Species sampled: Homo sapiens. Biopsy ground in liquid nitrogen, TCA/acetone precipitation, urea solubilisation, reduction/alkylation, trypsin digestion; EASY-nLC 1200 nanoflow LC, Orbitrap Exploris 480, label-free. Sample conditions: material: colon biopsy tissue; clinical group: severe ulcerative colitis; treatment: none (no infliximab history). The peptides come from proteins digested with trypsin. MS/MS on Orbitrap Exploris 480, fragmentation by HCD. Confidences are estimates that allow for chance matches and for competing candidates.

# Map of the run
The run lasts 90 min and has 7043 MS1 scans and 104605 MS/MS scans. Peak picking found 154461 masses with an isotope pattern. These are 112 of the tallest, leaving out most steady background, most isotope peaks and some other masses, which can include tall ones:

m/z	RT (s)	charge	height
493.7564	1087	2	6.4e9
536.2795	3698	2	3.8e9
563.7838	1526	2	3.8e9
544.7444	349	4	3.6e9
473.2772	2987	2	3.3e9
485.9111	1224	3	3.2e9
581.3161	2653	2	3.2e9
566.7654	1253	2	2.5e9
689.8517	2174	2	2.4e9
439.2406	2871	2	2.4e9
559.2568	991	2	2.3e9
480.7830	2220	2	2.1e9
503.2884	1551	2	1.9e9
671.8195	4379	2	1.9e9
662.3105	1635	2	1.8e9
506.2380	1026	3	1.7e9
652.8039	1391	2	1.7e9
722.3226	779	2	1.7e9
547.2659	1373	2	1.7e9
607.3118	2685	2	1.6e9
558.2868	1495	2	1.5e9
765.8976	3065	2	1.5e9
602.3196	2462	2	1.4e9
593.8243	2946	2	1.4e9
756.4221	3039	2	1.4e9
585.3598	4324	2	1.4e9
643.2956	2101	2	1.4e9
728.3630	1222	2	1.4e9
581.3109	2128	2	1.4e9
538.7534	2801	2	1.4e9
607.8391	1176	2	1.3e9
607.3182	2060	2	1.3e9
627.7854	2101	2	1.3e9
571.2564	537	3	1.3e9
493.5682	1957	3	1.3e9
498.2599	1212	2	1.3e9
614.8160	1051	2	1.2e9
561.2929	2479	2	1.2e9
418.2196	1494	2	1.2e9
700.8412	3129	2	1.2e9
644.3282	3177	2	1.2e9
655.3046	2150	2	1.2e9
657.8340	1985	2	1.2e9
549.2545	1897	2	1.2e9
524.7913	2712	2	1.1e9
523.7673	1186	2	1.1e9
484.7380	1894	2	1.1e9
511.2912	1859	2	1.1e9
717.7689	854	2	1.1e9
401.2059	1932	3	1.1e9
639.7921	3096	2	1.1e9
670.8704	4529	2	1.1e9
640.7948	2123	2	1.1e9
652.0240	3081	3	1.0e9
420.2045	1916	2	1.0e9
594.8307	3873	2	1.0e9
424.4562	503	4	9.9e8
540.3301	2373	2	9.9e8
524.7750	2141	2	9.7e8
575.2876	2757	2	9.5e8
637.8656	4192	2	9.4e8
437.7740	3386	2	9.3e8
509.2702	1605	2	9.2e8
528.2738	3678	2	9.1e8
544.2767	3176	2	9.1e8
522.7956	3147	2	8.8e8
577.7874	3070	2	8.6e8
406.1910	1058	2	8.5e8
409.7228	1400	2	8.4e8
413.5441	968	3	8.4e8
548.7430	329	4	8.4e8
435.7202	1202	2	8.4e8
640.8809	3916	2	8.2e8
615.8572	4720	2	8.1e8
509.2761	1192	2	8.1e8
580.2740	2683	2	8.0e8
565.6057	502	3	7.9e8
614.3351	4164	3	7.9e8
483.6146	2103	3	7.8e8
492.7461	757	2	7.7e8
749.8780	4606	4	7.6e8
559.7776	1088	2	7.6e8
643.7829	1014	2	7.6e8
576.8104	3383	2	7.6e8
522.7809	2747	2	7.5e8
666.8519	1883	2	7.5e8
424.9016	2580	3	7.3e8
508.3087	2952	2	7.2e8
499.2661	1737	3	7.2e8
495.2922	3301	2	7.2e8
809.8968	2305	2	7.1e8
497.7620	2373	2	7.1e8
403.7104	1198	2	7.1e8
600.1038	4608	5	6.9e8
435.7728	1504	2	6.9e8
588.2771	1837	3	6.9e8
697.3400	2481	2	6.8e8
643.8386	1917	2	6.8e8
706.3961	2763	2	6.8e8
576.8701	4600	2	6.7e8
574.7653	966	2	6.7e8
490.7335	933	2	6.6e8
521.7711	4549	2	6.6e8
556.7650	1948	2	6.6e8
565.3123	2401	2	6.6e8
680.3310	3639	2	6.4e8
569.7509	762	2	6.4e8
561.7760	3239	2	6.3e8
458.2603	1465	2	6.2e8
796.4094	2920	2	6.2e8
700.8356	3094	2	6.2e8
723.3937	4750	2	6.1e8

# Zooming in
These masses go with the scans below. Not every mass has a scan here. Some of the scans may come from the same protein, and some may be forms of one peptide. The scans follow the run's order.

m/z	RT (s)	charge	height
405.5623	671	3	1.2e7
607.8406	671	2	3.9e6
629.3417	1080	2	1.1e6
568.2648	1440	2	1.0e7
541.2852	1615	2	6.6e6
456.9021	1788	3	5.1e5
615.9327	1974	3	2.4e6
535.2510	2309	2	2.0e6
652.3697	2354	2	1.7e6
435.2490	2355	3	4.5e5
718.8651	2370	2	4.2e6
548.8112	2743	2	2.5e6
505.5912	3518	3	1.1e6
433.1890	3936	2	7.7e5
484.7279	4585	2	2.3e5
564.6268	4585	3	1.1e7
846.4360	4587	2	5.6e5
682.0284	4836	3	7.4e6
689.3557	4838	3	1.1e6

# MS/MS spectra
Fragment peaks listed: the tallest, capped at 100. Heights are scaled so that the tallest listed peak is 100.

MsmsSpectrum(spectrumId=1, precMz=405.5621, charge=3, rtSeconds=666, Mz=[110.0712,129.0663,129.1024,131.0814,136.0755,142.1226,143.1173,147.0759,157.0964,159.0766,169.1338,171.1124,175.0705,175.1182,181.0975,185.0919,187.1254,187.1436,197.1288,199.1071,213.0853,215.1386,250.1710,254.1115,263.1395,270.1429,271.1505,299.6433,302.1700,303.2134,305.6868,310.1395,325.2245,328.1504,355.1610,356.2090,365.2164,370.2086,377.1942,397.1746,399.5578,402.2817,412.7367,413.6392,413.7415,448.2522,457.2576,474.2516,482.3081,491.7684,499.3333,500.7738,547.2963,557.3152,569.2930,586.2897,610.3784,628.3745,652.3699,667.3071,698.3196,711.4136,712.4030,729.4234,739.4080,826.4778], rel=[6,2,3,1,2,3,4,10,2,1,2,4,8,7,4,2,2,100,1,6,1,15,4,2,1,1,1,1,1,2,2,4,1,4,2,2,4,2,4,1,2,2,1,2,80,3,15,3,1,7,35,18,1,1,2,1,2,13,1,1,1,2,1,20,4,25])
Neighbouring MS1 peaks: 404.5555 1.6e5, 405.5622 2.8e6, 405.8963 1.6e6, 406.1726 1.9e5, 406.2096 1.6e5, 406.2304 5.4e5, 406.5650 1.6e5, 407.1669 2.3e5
Peptide: TLSSPTEPVKR (0.99)
Labelled peaks: a(2) 187.1436; y(7)^2 413.7415; y(4) 499.3333; y(7) 826.4778; y(6) 729.4234; y(9)^2 500.7738; y(8)^2 457.2576; b(2) 215.1386; y(5) 628.3745; internal SS-28 147.0759; internal SS 175.0705; y(1) 175.1182; y(9)-18^2 491.7684; internal PT 199.1071; internal PTE 328.1504; internal PTE-18 310.1395; y(4)^2 250.1710; internal PT-28 171.1124; internal PT-18 181.0975; y(6)^2 365.2164; y(8)-18^2 448.2522; y(2) 303.2134; y(5)-18^2 305.6868; prec-18^3 399.5578; internal SP 185.0919; y(6)-18^2 356.2090; b(6)-18 569.2930; y(3) 402.2817; internal SP-28 157.0964; y(6)-18 711.4136; y(6)-17 712.4030; b(2)-18 197.1288; y(4)-17 482.3081; internal PVK 325.2245; y(10)^2 557.3152; b(3) 302.1700

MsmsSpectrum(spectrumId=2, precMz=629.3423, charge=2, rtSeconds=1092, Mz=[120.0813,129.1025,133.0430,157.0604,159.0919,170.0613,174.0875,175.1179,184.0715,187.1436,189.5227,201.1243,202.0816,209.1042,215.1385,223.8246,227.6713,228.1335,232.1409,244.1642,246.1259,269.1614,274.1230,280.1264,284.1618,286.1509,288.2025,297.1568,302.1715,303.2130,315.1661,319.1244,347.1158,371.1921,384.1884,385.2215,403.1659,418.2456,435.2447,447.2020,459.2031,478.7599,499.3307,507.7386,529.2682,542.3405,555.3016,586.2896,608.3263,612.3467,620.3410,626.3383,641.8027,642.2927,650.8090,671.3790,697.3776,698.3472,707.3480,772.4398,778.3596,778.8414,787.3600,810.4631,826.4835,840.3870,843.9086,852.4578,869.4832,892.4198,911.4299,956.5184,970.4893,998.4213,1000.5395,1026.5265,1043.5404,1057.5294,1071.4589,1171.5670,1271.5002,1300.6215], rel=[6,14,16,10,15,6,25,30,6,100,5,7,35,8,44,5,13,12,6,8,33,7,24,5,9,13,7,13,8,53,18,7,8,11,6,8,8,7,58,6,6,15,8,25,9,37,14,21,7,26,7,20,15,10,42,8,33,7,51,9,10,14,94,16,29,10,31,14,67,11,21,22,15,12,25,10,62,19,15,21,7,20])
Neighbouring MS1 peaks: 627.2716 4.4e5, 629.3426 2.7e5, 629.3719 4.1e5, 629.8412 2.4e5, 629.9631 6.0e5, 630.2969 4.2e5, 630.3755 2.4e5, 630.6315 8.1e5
Relative to scan 1, the neutral mass is about 43.01 Da heavier. Shared peaks include that scan's b(2), b(3) and y(1). Moved by the same mass, divided by the ion's charge: that scan's y(4) to 542.3405, y(5) to 671.3790, y(6) to 772.4398, y(7) to 869.4832, y(7)^2 to 435.2447.
Peptide: TLSSPTEPVK(carb)R (0.75)
Labelled peaks: a(2) 187.1436; y(7) 869.4832; y(9) 1043.5404; y(7)^2 435.2447; b(2) 215.1385; y(4) 542.3405; y(1) 175.1179; y(8) 956.5184; y(8)^2 478.7599; y(7)-17 852.4578; b(4)-18 371.1921; y(9)-17 1026.5265; y(6) 772.4398; b(3)-18 284.1618; y(5) 671.3790; b(3) 302.1715; b(7)-18 698.3472; prec-18^2 620.3410

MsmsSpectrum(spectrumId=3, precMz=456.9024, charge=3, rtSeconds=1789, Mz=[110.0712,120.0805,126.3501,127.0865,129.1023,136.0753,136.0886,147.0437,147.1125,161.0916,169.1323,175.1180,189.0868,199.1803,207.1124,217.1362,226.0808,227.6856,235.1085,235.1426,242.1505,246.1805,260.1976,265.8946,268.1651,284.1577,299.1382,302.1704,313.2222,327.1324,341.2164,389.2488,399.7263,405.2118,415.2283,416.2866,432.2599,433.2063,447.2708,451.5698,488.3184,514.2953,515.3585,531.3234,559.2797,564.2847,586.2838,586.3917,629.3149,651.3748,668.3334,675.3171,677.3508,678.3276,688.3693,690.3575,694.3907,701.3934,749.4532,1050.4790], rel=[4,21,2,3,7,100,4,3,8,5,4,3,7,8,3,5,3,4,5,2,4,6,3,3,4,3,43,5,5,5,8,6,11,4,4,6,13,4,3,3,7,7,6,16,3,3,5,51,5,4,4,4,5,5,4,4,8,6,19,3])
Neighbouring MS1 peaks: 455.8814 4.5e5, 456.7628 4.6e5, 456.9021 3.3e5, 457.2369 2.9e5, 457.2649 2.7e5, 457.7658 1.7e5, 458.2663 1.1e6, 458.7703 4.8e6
Peptide: TSLMNQYVNK(carb)K (0.90)
Labelled peaks: immonium Y 136.0753; y(4) 531.3234; y(3) 432.2599; y(1) 147.1125; y(5) 694.3907; y(4)-17 514.2953; y(1)-18 129.1023; b(2) 189.0868; y(5)-17 677.3508; a(2) 161.0916; b(3) 302.1704; y(3)-17 415.2283; b(4) 433.2063; b(6) 675.3171; b(3)-18 284.1577

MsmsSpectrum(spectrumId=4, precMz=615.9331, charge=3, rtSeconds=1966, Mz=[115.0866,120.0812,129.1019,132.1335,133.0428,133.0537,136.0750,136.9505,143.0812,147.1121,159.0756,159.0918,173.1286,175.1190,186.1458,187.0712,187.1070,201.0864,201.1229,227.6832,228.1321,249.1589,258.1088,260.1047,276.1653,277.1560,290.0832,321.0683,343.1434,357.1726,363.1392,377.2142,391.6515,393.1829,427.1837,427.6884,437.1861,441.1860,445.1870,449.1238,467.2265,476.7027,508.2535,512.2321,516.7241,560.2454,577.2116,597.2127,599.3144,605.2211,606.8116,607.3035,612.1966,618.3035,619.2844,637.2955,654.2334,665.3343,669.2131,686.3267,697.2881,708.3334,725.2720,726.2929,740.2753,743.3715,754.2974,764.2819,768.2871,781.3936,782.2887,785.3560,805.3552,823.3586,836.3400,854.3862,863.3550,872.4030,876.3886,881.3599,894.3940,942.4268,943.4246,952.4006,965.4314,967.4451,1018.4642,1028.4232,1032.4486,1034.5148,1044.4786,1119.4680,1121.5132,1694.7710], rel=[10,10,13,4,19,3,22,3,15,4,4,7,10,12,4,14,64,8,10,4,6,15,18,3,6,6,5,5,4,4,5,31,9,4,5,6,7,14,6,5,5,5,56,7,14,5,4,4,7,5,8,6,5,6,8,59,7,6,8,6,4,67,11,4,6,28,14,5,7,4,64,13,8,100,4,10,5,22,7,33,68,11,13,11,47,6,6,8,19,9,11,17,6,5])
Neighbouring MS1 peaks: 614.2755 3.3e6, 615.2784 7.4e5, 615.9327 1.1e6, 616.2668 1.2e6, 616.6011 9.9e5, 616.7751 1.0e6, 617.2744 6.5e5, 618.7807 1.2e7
Peptide: IYC(cam)C(cam)GAGVAADAEMTTR (0.99)
Labelled peaks: y(7) 823.3586; y(8) 894.3940; y(6) 708.3334; b(7) 782.2887; y(5) 637.2955; y(4) 508.2535; y(9) 965.4314; b(8) 881.3599; y(3) 377.2142; immonium Y 136.0750; immonium C(cam) 133.0428; internal AAD 258.1088; internal AA 143.0812; a(2) 249.1589; a(7) 754.2974; internal AD 187.0712; y(1) 175.1190; b(6) 725.2720; b(9) 952.4006; internal AA-28 115.0866; y(7)-18 805.3552; y(5)-18 619.2844; internal AE 201.0864; b(3) 437.1861; y(8)-18 876.3886; b(5) 654.2334; b(2) 277.1560; y(2) 276.1653; internal AGV 228.1321; y(11) 1121.5132; internal C(cam)C(cam) 321.0683; b(8)-18 863.3550; b(7)-18 764.2819; internal C(cam)C(cam)GA 449.1238; internal AD-28 159.0756; b(4) 597.2127; internal VAAD 357.1726

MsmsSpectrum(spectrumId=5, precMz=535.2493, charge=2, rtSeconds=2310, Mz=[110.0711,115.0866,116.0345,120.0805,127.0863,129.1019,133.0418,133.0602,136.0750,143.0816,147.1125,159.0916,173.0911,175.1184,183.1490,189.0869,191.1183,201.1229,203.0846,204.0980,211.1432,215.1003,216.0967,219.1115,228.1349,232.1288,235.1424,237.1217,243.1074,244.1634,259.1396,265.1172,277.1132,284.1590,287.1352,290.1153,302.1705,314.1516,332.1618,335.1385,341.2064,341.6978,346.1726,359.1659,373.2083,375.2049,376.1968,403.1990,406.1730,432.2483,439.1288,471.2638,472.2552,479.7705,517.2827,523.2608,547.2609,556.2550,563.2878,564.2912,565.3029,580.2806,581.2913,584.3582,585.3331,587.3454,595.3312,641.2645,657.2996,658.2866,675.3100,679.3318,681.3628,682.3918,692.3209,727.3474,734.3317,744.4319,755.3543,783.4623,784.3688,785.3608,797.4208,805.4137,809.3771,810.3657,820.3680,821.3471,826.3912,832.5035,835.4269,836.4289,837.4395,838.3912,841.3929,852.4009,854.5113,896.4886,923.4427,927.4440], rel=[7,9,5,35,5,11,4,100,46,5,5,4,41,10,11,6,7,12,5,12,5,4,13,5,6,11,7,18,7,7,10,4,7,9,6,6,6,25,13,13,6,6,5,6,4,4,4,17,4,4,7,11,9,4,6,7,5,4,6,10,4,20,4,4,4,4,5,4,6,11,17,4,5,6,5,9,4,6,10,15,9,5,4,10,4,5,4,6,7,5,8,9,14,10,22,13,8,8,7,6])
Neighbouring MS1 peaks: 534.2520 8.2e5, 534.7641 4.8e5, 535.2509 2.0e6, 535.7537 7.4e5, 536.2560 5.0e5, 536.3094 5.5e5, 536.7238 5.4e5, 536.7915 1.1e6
Compared with scan 3, this peptide measures about 299.20 Da lighter. Shared peaks include that scan's b(2), b(3) and b(6). Moved by the same mass: that scan's y(3) to 133.0602 (y(1) here), y(4) to 232.1288 (y(2) here).
Peptide: TSLMNQYVN (0.99)
Labelled peaks: y(1) 133.0602; immonium Y 136.0750; internal SLM-18 314.1516; b(6) 675.3100; internal SLM 332.1618; b(6)-17 658.2866; y(2) 232.1288; b(7) 838.3912; b(3)-18 284.1590; y(4) 523.2608; b(6)-18 657.2996; b(3) 302.1705; b(2) 189.0869; b(7)-17 821.3471; b(5) 547.2609; y(1)-17 116.0345; internal NQY 406.1730; y(2)-17 215.1003; b(7)-18 820.3680

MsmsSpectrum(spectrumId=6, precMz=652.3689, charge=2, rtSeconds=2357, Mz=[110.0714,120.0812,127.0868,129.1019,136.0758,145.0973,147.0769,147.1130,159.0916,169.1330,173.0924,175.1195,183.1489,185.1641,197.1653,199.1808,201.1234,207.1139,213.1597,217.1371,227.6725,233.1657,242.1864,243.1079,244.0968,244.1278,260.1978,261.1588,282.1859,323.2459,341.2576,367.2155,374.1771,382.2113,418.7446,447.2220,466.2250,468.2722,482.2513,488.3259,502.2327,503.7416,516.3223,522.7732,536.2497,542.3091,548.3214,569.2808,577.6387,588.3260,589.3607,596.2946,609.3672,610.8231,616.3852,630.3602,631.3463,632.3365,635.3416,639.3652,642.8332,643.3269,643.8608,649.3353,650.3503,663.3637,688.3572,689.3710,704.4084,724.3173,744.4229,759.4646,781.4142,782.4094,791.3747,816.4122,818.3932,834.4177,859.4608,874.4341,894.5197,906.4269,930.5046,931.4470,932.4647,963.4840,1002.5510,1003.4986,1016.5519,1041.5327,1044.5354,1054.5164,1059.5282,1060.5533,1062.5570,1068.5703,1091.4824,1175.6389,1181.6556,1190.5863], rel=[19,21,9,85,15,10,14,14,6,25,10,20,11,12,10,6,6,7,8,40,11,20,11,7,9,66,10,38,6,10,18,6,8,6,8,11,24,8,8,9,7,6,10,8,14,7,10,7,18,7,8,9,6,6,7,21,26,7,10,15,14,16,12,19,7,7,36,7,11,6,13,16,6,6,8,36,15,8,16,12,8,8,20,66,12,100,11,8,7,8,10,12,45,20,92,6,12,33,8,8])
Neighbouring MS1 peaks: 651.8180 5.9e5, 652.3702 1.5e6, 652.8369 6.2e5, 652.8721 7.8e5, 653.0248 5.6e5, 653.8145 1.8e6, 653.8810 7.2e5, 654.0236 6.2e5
Peptide: KLVFQGDEVLR (0.99)
Labelled peaks: y(8) 963.4840; y(9) 1062.5570; y(7) 816.4122; y(6) 688.3572; y(10) 1175.6389; y(5) 631.3463; immonium F 120.0812; y(1) 175.1195; b(3) 341.2576; prec-17^2 643.8608; b(2) 242.1864; y(9)-18 1044.5354; y(4) 516.3223; b(3)-18 323.2459; b(4) 488.3259; y(8)^2 482.2513; y(9)-18^2 522.7732; b(9) 1016.5519; y(10)^2 588.3260; b(5) 616.3852

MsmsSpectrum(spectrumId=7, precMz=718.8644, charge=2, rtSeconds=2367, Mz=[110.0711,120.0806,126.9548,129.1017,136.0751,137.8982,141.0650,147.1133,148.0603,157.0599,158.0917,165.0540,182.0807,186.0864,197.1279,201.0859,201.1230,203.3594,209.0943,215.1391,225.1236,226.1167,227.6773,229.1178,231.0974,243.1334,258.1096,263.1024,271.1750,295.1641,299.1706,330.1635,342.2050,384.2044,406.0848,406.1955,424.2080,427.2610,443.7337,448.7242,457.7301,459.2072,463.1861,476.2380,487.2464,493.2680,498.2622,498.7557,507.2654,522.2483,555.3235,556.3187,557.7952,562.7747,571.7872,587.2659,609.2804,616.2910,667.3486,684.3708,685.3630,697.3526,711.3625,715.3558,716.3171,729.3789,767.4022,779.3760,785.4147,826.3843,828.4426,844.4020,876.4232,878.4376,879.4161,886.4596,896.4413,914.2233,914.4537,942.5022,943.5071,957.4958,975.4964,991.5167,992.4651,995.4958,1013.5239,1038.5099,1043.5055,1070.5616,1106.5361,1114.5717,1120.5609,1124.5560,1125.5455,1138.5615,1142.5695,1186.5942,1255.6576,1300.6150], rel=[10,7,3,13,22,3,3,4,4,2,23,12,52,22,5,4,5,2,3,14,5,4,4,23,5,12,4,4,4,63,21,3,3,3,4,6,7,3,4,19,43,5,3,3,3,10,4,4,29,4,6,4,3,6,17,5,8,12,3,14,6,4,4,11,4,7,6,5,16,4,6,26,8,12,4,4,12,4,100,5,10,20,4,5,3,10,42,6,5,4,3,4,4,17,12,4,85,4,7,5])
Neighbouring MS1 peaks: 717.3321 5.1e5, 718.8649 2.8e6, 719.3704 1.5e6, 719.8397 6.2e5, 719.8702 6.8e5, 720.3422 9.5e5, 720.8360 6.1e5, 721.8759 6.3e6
Peptide: NALKQETEVELY (0.99)
Labelled peaks: b(8) 914.4537; b(10) 1142.5695; y(2) 295.1641; y(1) 182.0807; b(8)^2 457.7301; b(9) 1013.5239; b(9)^2 507.2654; a(2) 158.0917; internal EV 229.1178; b(2) 186.0864; immonium Y 136.0751; b(3) 299.1706; b(8)-18^2 448.7242; b(10)-18 1124.5560; b(10)^2 571.7872; b(7) 785.4147; b(6) 684.3708; internal EL-28 215.1391; b(10)-17 1125.5455; internal EL 243.1334; b(8)-18 896.4413; y(3) 424.2080; b(11) 1255.6576; b(10)-18^2 562.7747; b(7)-18 767.4022; b(5) 555.3235; y(3)-18 406.1955; internal ETEV 459.2072; internal EV-28 201.1230; internal EL-18 225.1236; internal ET 231.0974; b(9)-17^2 498.7557; a(10) 1114.5717; y(9) 1138.5615; a(8) 886.4596; internal QE 258.1096; y(9)-18 1120.5609; b(9)-18^2 498.2622; a(3) 271.1750; internal KQET 487.2464; b(4) 427.2610; y(8)-18 992.4651; internal TEV 330.1635; b(7)-18^2 384.2044

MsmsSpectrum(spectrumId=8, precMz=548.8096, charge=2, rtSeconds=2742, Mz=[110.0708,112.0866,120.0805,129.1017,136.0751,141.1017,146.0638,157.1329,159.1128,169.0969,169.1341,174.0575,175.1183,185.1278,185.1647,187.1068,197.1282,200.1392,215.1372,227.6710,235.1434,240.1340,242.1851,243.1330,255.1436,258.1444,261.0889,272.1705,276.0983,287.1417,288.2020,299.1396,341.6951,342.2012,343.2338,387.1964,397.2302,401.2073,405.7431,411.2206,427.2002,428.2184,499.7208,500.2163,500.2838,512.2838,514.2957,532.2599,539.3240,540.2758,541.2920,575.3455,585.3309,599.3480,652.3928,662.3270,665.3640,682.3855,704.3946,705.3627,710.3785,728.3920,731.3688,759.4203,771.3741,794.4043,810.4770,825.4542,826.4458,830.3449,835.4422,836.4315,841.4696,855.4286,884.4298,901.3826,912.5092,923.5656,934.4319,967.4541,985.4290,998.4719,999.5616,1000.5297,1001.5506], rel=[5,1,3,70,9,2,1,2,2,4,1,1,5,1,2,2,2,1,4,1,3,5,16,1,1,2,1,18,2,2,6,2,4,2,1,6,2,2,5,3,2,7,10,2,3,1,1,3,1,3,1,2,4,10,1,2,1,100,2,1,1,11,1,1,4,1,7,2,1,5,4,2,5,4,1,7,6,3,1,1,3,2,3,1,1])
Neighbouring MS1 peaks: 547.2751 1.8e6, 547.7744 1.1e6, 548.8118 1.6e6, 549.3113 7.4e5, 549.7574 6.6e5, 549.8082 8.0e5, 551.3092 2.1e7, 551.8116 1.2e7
Peptide: (ac)-MLKPALEPR (0.99)
Labelled peaks: y(6) 682.3855; y(2) 272.1705; y(7) 810.4770; y(1) 175.1183; y(7)^2 405.7431; y(5) 585.3309; y(6)^2 341.6951; internal PALE 411.2206; y(8) 923.5656; b(2) 287.1417; y(3) 401.2073; b(7) 825.4542; b(3)-18 397.2302; b(1) 174.0575; y(4) 514.2957; y(6)-17 665.3640; y(2)-17 255.1436; a(1) 146.0638; b(4) 512.2838; immonium R-17 112.0866

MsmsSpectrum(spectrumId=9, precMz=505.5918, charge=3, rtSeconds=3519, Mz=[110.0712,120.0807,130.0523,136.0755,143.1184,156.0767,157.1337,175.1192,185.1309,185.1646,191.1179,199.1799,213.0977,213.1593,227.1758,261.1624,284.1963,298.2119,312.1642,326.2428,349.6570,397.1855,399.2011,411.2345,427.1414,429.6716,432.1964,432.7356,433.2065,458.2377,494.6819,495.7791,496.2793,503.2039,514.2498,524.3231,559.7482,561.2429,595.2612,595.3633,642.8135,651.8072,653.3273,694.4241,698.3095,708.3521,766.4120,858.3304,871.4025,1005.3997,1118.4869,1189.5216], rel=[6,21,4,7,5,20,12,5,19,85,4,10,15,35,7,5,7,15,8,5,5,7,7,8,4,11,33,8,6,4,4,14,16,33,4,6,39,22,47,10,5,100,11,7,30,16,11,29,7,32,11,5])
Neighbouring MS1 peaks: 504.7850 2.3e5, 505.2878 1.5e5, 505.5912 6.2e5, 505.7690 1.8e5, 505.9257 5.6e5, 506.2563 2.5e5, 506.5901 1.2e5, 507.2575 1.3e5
Peptide: VLLALFC(cam)HEPC(cam)R (0.99)
Labelled peaks: y(10)^2 651.8072; a(2) 185.1646; y(9)^2 595.2612; y(8)^2 559.7482; b(2) 213.1593; y(7)^2 503.2039; y(3) 432.1964; y(7) 1005.3997; y(5) 698.3095; y(6) 858.3304; y(4) 561.2429; immonium F 120.0807; y(11)^2 708.3521; internal LLA 298.2119; y(6)^2 429.6716; y(8) 1118.4869; internal LL-28 199.1799; internal LL 227.1758; immonium H 110.0712; y(9) 1189.5216; b(3) 326.2428; y(5)^2 349.6570; y(1) 175.1192; internal C(cam)HE 427.1414; y(7)-17^2 494.6819

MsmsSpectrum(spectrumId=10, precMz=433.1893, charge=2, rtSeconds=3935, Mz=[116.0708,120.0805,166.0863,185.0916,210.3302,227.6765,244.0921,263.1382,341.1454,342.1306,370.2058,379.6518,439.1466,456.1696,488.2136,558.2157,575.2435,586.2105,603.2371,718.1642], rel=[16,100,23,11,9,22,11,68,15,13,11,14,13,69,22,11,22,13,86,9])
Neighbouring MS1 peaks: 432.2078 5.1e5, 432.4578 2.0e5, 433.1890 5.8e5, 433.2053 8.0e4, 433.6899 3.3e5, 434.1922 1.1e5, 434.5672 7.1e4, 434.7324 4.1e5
Peptide: DPENFPF (0.95)
Labelled peaks: immonium F 120.0805; b(5) 603.2371; b(4) 456.1696; y(2) 263.1382; y(1) 166.0863; internal PENF 488.2136; a(5) 575.2435; internal PEN 341.1454; b(3) 342.1306; b(5)-17 586.2105; b(4)-17 439.1466; a(2) 185.0916; internal EN 244.0921

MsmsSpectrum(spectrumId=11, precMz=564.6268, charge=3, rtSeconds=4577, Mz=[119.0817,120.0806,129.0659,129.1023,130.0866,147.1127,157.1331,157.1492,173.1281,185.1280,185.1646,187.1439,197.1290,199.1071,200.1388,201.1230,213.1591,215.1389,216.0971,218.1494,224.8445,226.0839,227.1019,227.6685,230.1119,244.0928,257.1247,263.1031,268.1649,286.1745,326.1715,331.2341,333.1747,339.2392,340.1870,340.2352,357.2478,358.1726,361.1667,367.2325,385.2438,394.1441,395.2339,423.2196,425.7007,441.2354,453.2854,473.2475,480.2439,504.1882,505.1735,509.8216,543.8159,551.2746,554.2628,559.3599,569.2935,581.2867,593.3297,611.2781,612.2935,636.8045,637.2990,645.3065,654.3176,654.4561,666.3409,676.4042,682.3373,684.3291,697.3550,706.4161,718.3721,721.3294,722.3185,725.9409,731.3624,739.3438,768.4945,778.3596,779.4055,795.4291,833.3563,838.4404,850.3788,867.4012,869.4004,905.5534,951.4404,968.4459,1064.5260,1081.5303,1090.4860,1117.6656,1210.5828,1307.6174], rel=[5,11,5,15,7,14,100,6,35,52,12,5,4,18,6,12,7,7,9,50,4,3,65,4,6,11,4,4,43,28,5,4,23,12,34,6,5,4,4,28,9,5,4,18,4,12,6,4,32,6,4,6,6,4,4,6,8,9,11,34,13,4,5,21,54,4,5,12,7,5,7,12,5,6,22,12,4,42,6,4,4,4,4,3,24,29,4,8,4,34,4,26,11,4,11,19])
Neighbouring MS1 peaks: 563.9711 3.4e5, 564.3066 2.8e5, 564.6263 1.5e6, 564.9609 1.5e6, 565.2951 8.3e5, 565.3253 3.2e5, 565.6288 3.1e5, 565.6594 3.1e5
Peptide: ALTVPELTQQMFDAK (0.99)
Labelled peaks: a(2) 157.1331; internal PE 227.1019; y(11)^2 654.3176; b(2) 185.1280; y(2) 218.1494; b(3)-18 268.1649; y(6) 739.3438; internal PEL 340.1870; y(8) 968.4459; y(5) 611.2781; y(4) 480.2439; y(7) 867.4012; b(3) 286.1745; b(4)-18 367.2325; y(9) 1081.5303; y(7)-17 850.3788; y(3) 333.1747; y(6)-17 722.3185; y(11)-18^2 645.3065; y(11) 1307.6174; internal PE-28 199.1071; y(1)-18 129.1023; y(1) 147.1127; y(2)-17 201.1230; b(7)-18 706.4161; internal PELT 441.2354; immonium F 120.0806; y(10) 1210.5828; b(6)-18 593.3297; b(4) 385.2438; internal PELTQ 569.2935; y(1)-17 130.0866; internal LT 215.1389; internal TQ 230.1119; y(6)-18 721.3294; y(2)-18 200.1388; internal VPE 326.1715; internal MFD 394.1441; internal LT-28 187.1439; a(4) 357.2478; internal FD 263.1031; internal VP 197.1290; internal QQ 257.1247; internal TQQ 358.1726; y(6)-18^2 361.1667
Further peaks fit a co-eluting peptide: NEVSFVIHNLPIIAK [z=3] - b(2) 244.0928; y(3) 331.2341; y(6) 654.4561; y(7) 768.4945; y(8) 905.5534

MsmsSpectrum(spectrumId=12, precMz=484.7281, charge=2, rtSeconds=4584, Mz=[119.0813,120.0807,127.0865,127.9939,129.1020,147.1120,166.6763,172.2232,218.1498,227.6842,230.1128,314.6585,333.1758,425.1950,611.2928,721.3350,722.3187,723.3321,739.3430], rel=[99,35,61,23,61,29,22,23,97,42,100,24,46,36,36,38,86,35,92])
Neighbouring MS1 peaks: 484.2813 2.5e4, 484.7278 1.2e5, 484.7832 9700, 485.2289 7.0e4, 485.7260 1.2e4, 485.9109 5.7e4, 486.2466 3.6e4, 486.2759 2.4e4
Compared with scan 11, this peptide measures about 723.42 Da lighter. The two peak together, so the shorter may have broken off the longer in the ion source. Recurring here: scan 11's y(1), y(2), y(3) and y(6).
Peptide: TQQMFDAK (0.99)
Labelled peaks: b(2) 230.1128; y(2) 218.1498; y(6) 739.3430; y(6)-17 722.3187; y(1)-18 129.1020; y(3) 333.1758; y(6)-18 721.3350; y(7)-18^2 425.1950; immonium F 120.0807; y(1) 147.1120

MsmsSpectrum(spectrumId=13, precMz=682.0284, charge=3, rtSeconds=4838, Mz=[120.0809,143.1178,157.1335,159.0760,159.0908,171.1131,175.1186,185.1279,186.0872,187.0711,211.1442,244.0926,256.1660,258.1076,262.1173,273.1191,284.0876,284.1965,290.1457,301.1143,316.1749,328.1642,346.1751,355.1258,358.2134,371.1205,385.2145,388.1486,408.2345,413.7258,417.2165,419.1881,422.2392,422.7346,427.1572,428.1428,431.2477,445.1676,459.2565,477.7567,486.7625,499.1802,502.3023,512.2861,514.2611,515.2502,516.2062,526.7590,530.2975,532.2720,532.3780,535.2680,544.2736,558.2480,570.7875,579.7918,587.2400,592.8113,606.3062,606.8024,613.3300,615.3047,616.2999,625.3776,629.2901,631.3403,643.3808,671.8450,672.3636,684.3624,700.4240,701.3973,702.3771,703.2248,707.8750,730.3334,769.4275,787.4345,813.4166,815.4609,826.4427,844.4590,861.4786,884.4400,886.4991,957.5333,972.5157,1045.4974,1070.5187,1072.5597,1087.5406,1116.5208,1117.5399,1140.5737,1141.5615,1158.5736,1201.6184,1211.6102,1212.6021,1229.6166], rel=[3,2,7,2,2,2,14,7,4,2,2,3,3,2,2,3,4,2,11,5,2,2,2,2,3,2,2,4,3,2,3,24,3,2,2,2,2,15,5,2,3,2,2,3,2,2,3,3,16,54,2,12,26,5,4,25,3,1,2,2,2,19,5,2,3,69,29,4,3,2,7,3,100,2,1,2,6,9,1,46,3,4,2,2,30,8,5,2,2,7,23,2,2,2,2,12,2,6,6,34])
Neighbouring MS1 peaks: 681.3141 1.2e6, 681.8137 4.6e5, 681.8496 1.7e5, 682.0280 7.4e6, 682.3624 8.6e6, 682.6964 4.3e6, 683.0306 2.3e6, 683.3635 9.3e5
Peptide: LPFTALGSGQDAALAVLEDR (0.95)
Labelled peaks: y(6) 702.3771; y(5) 631.3403; y(4) 532.2720; y(7) 815.4609; b(13) 1229.6166; y(8) 886.4991; b(6) 643.3808; y(3) 419.1881; b(11) 1087.5406; b(5) 530.2975; y(1) 175.1186; b(12) 1158.5736; y(2) 290.1457; b(8) 787.4345; y(9) 957.5333; internal AL 185.1279; y(10) 1072.5597; internal AL-28 157.1335; b(8)-18 769.4275; b(13)-18 1211.6102; b(10) 972.5157; internal GQD 301.1143; b(4) 459.2565; b(9) 844.4590; internal SGQD 388.1486; internal GQ 186.0872; b(9)-18 826.4427; y(2)-17 273.1191; internal QD 244.0926; b(3) 358.2134; internal AAL 256.1660; y(7)^2 408.2345; b(5)-18 512.2861; immonium F 120.0809; internal DAA 258.1076; internal LG-28 143.1178; internal LAV 284.1965; a(5) 502.3023; y(4)-18 514.2611; internal LG 171.1131; y(4)-17 515.2502; internal DA 187.0711; internal PFT 346.1751; b(2) 211.1442; y(5)^2 316.1749; internal DA-28 159.0760; b(12)-18 1140.5737; b(12)-17 1141.5615; b(11)-17 1070.5187; y(5)-18 613.3300; internal PFT-18 328.1642; y(6)-18 684.3624; a(13) 1201.6184

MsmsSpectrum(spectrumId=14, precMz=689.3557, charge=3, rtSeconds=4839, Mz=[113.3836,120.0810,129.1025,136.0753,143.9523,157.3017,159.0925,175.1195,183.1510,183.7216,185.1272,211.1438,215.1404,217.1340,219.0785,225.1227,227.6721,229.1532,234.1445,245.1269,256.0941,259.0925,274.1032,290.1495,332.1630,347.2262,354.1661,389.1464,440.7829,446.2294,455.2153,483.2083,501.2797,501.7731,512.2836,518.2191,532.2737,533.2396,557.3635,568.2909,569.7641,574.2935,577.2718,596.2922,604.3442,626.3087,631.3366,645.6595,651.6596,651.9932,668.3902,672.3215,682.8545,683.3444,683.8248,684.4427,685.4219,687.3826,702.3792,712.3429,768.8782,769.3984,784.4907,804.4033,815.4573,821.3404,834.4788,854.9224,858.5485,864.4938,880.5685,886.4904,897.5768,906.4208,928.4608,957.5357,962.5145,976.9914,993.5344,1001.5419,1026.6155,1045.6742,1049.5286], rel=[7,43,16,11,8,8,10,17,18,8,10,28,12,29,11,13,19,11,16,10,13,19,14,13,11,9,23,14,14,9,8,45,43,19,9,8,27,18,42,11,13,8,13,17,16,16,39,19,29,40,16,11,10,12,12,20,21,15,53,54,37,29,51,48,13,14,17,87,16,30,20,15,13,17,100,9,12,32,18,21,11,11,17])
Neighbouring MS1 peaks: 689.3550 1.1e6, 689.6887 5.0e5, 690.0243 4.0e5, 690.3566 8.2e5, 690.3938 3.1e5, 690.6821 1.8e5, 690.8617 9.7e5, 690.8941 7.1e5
Compared with scan 13, the neutral mass is about 21.98 Da heavier. Recurring here: that scan's y(1), y(2), y(4), y(5), y(6), y(7), y(8) and y(9).
Peptide: LPFTALGSGQDAALAVLEDR + a sodium ion in place of a proton (+21.982 Da) (site open) (0.90)
Labelled peaks: y(18)^2 928.4608; y(17)^2 854.9224; y(14)^2 712.3429; y(6) 702.3792; y(16)^2 804.4033; immonium F 120.0810; y(19)^3 13C 651.9932; y(5) 631.3366; y(15)^2 768.8782; y(19)^2 976.9914; y(19)^3 651.6596; b(2) 211.1438; y(4) 532.2737; a(2) 183.1510; y(1) 175.1195; y(8) 886.4904; y(7) 815.4573; y(2) 290.1495; prec-18^3 683.3444; y(13)^2 683.8248; b(5)-18 512.2836; y(9) 957.5357

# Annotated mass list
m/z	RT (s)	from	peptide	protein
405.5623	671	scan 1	TLSSPTEPVKR	PSMB10
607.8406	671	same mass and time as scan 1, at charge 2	TLSSPTEPVKR	PSMB10
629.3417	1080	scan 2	TLSSPTEPVK(carb)R (uncertain)	PSMB10, if the peptide is right
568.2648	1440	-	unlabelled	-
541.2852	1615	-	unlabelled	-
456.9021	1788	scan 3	TSLMNQYVNK(carb)K	RAB7A
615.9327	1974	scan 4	IYC(cam)C(cam)GAGVAADAEMTTR	PSMB10
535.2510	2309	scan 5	TSLMNQYVN	RAB7A
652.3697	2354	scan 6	KLVFQGDEVLR	GMIP
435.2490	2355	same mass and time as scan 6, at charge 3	KLVFQGDEVLR	GMIP
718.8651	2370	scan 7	NALKQETEVELY	RAB7A
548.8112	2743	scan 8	(ac)-MLKPALEPR	PSMB10
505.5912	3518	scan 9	VLLALFC(cam)HEPC(cam)R	TRIM28
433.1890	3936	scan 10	DPENFPF	RAB7A
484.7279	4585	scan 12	TQQMFDAK	TUBB4B (or a close relative)
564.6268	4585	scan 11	ALTVPELTQQMFDAK	TUBB4B (or a close relative)
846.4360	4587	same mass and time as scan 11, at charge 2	ALTVPELTQQMFDAK	TUBB4B (or a close relative)
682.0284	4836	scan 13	LPFTALGSGQDAALAVLEDR	PSMB10
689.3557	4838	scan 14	LPFTALGSGQDAALAVLEDR plus a sodium ion in place of a proton (+21.982 Da), site not determined	PSMB10

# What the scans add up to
- Scans 1, 4, 8, 13 and 14: 4 peptides of Proteasome subunit beta type-10 (PSMB10, P40306). These scans cover residues 1-9, 80-96, 161-180 and 227-237 of its 273 residues. Scan 2 may belong here too.
- Scans 3, 5, 7 and 10: 4 peptides of Ras-related protein Rab-7a (RAB7A, P51149). These scans cover residues 22-32, 114-120 and 172-183 of its 207 residues.
- Scans 11 and 12: 2 peptides of Tubulin beta-4B chain (TUBB4B, P68371). These scans cover residues 283-297 of its 445 residues. Each could also come from a close relative.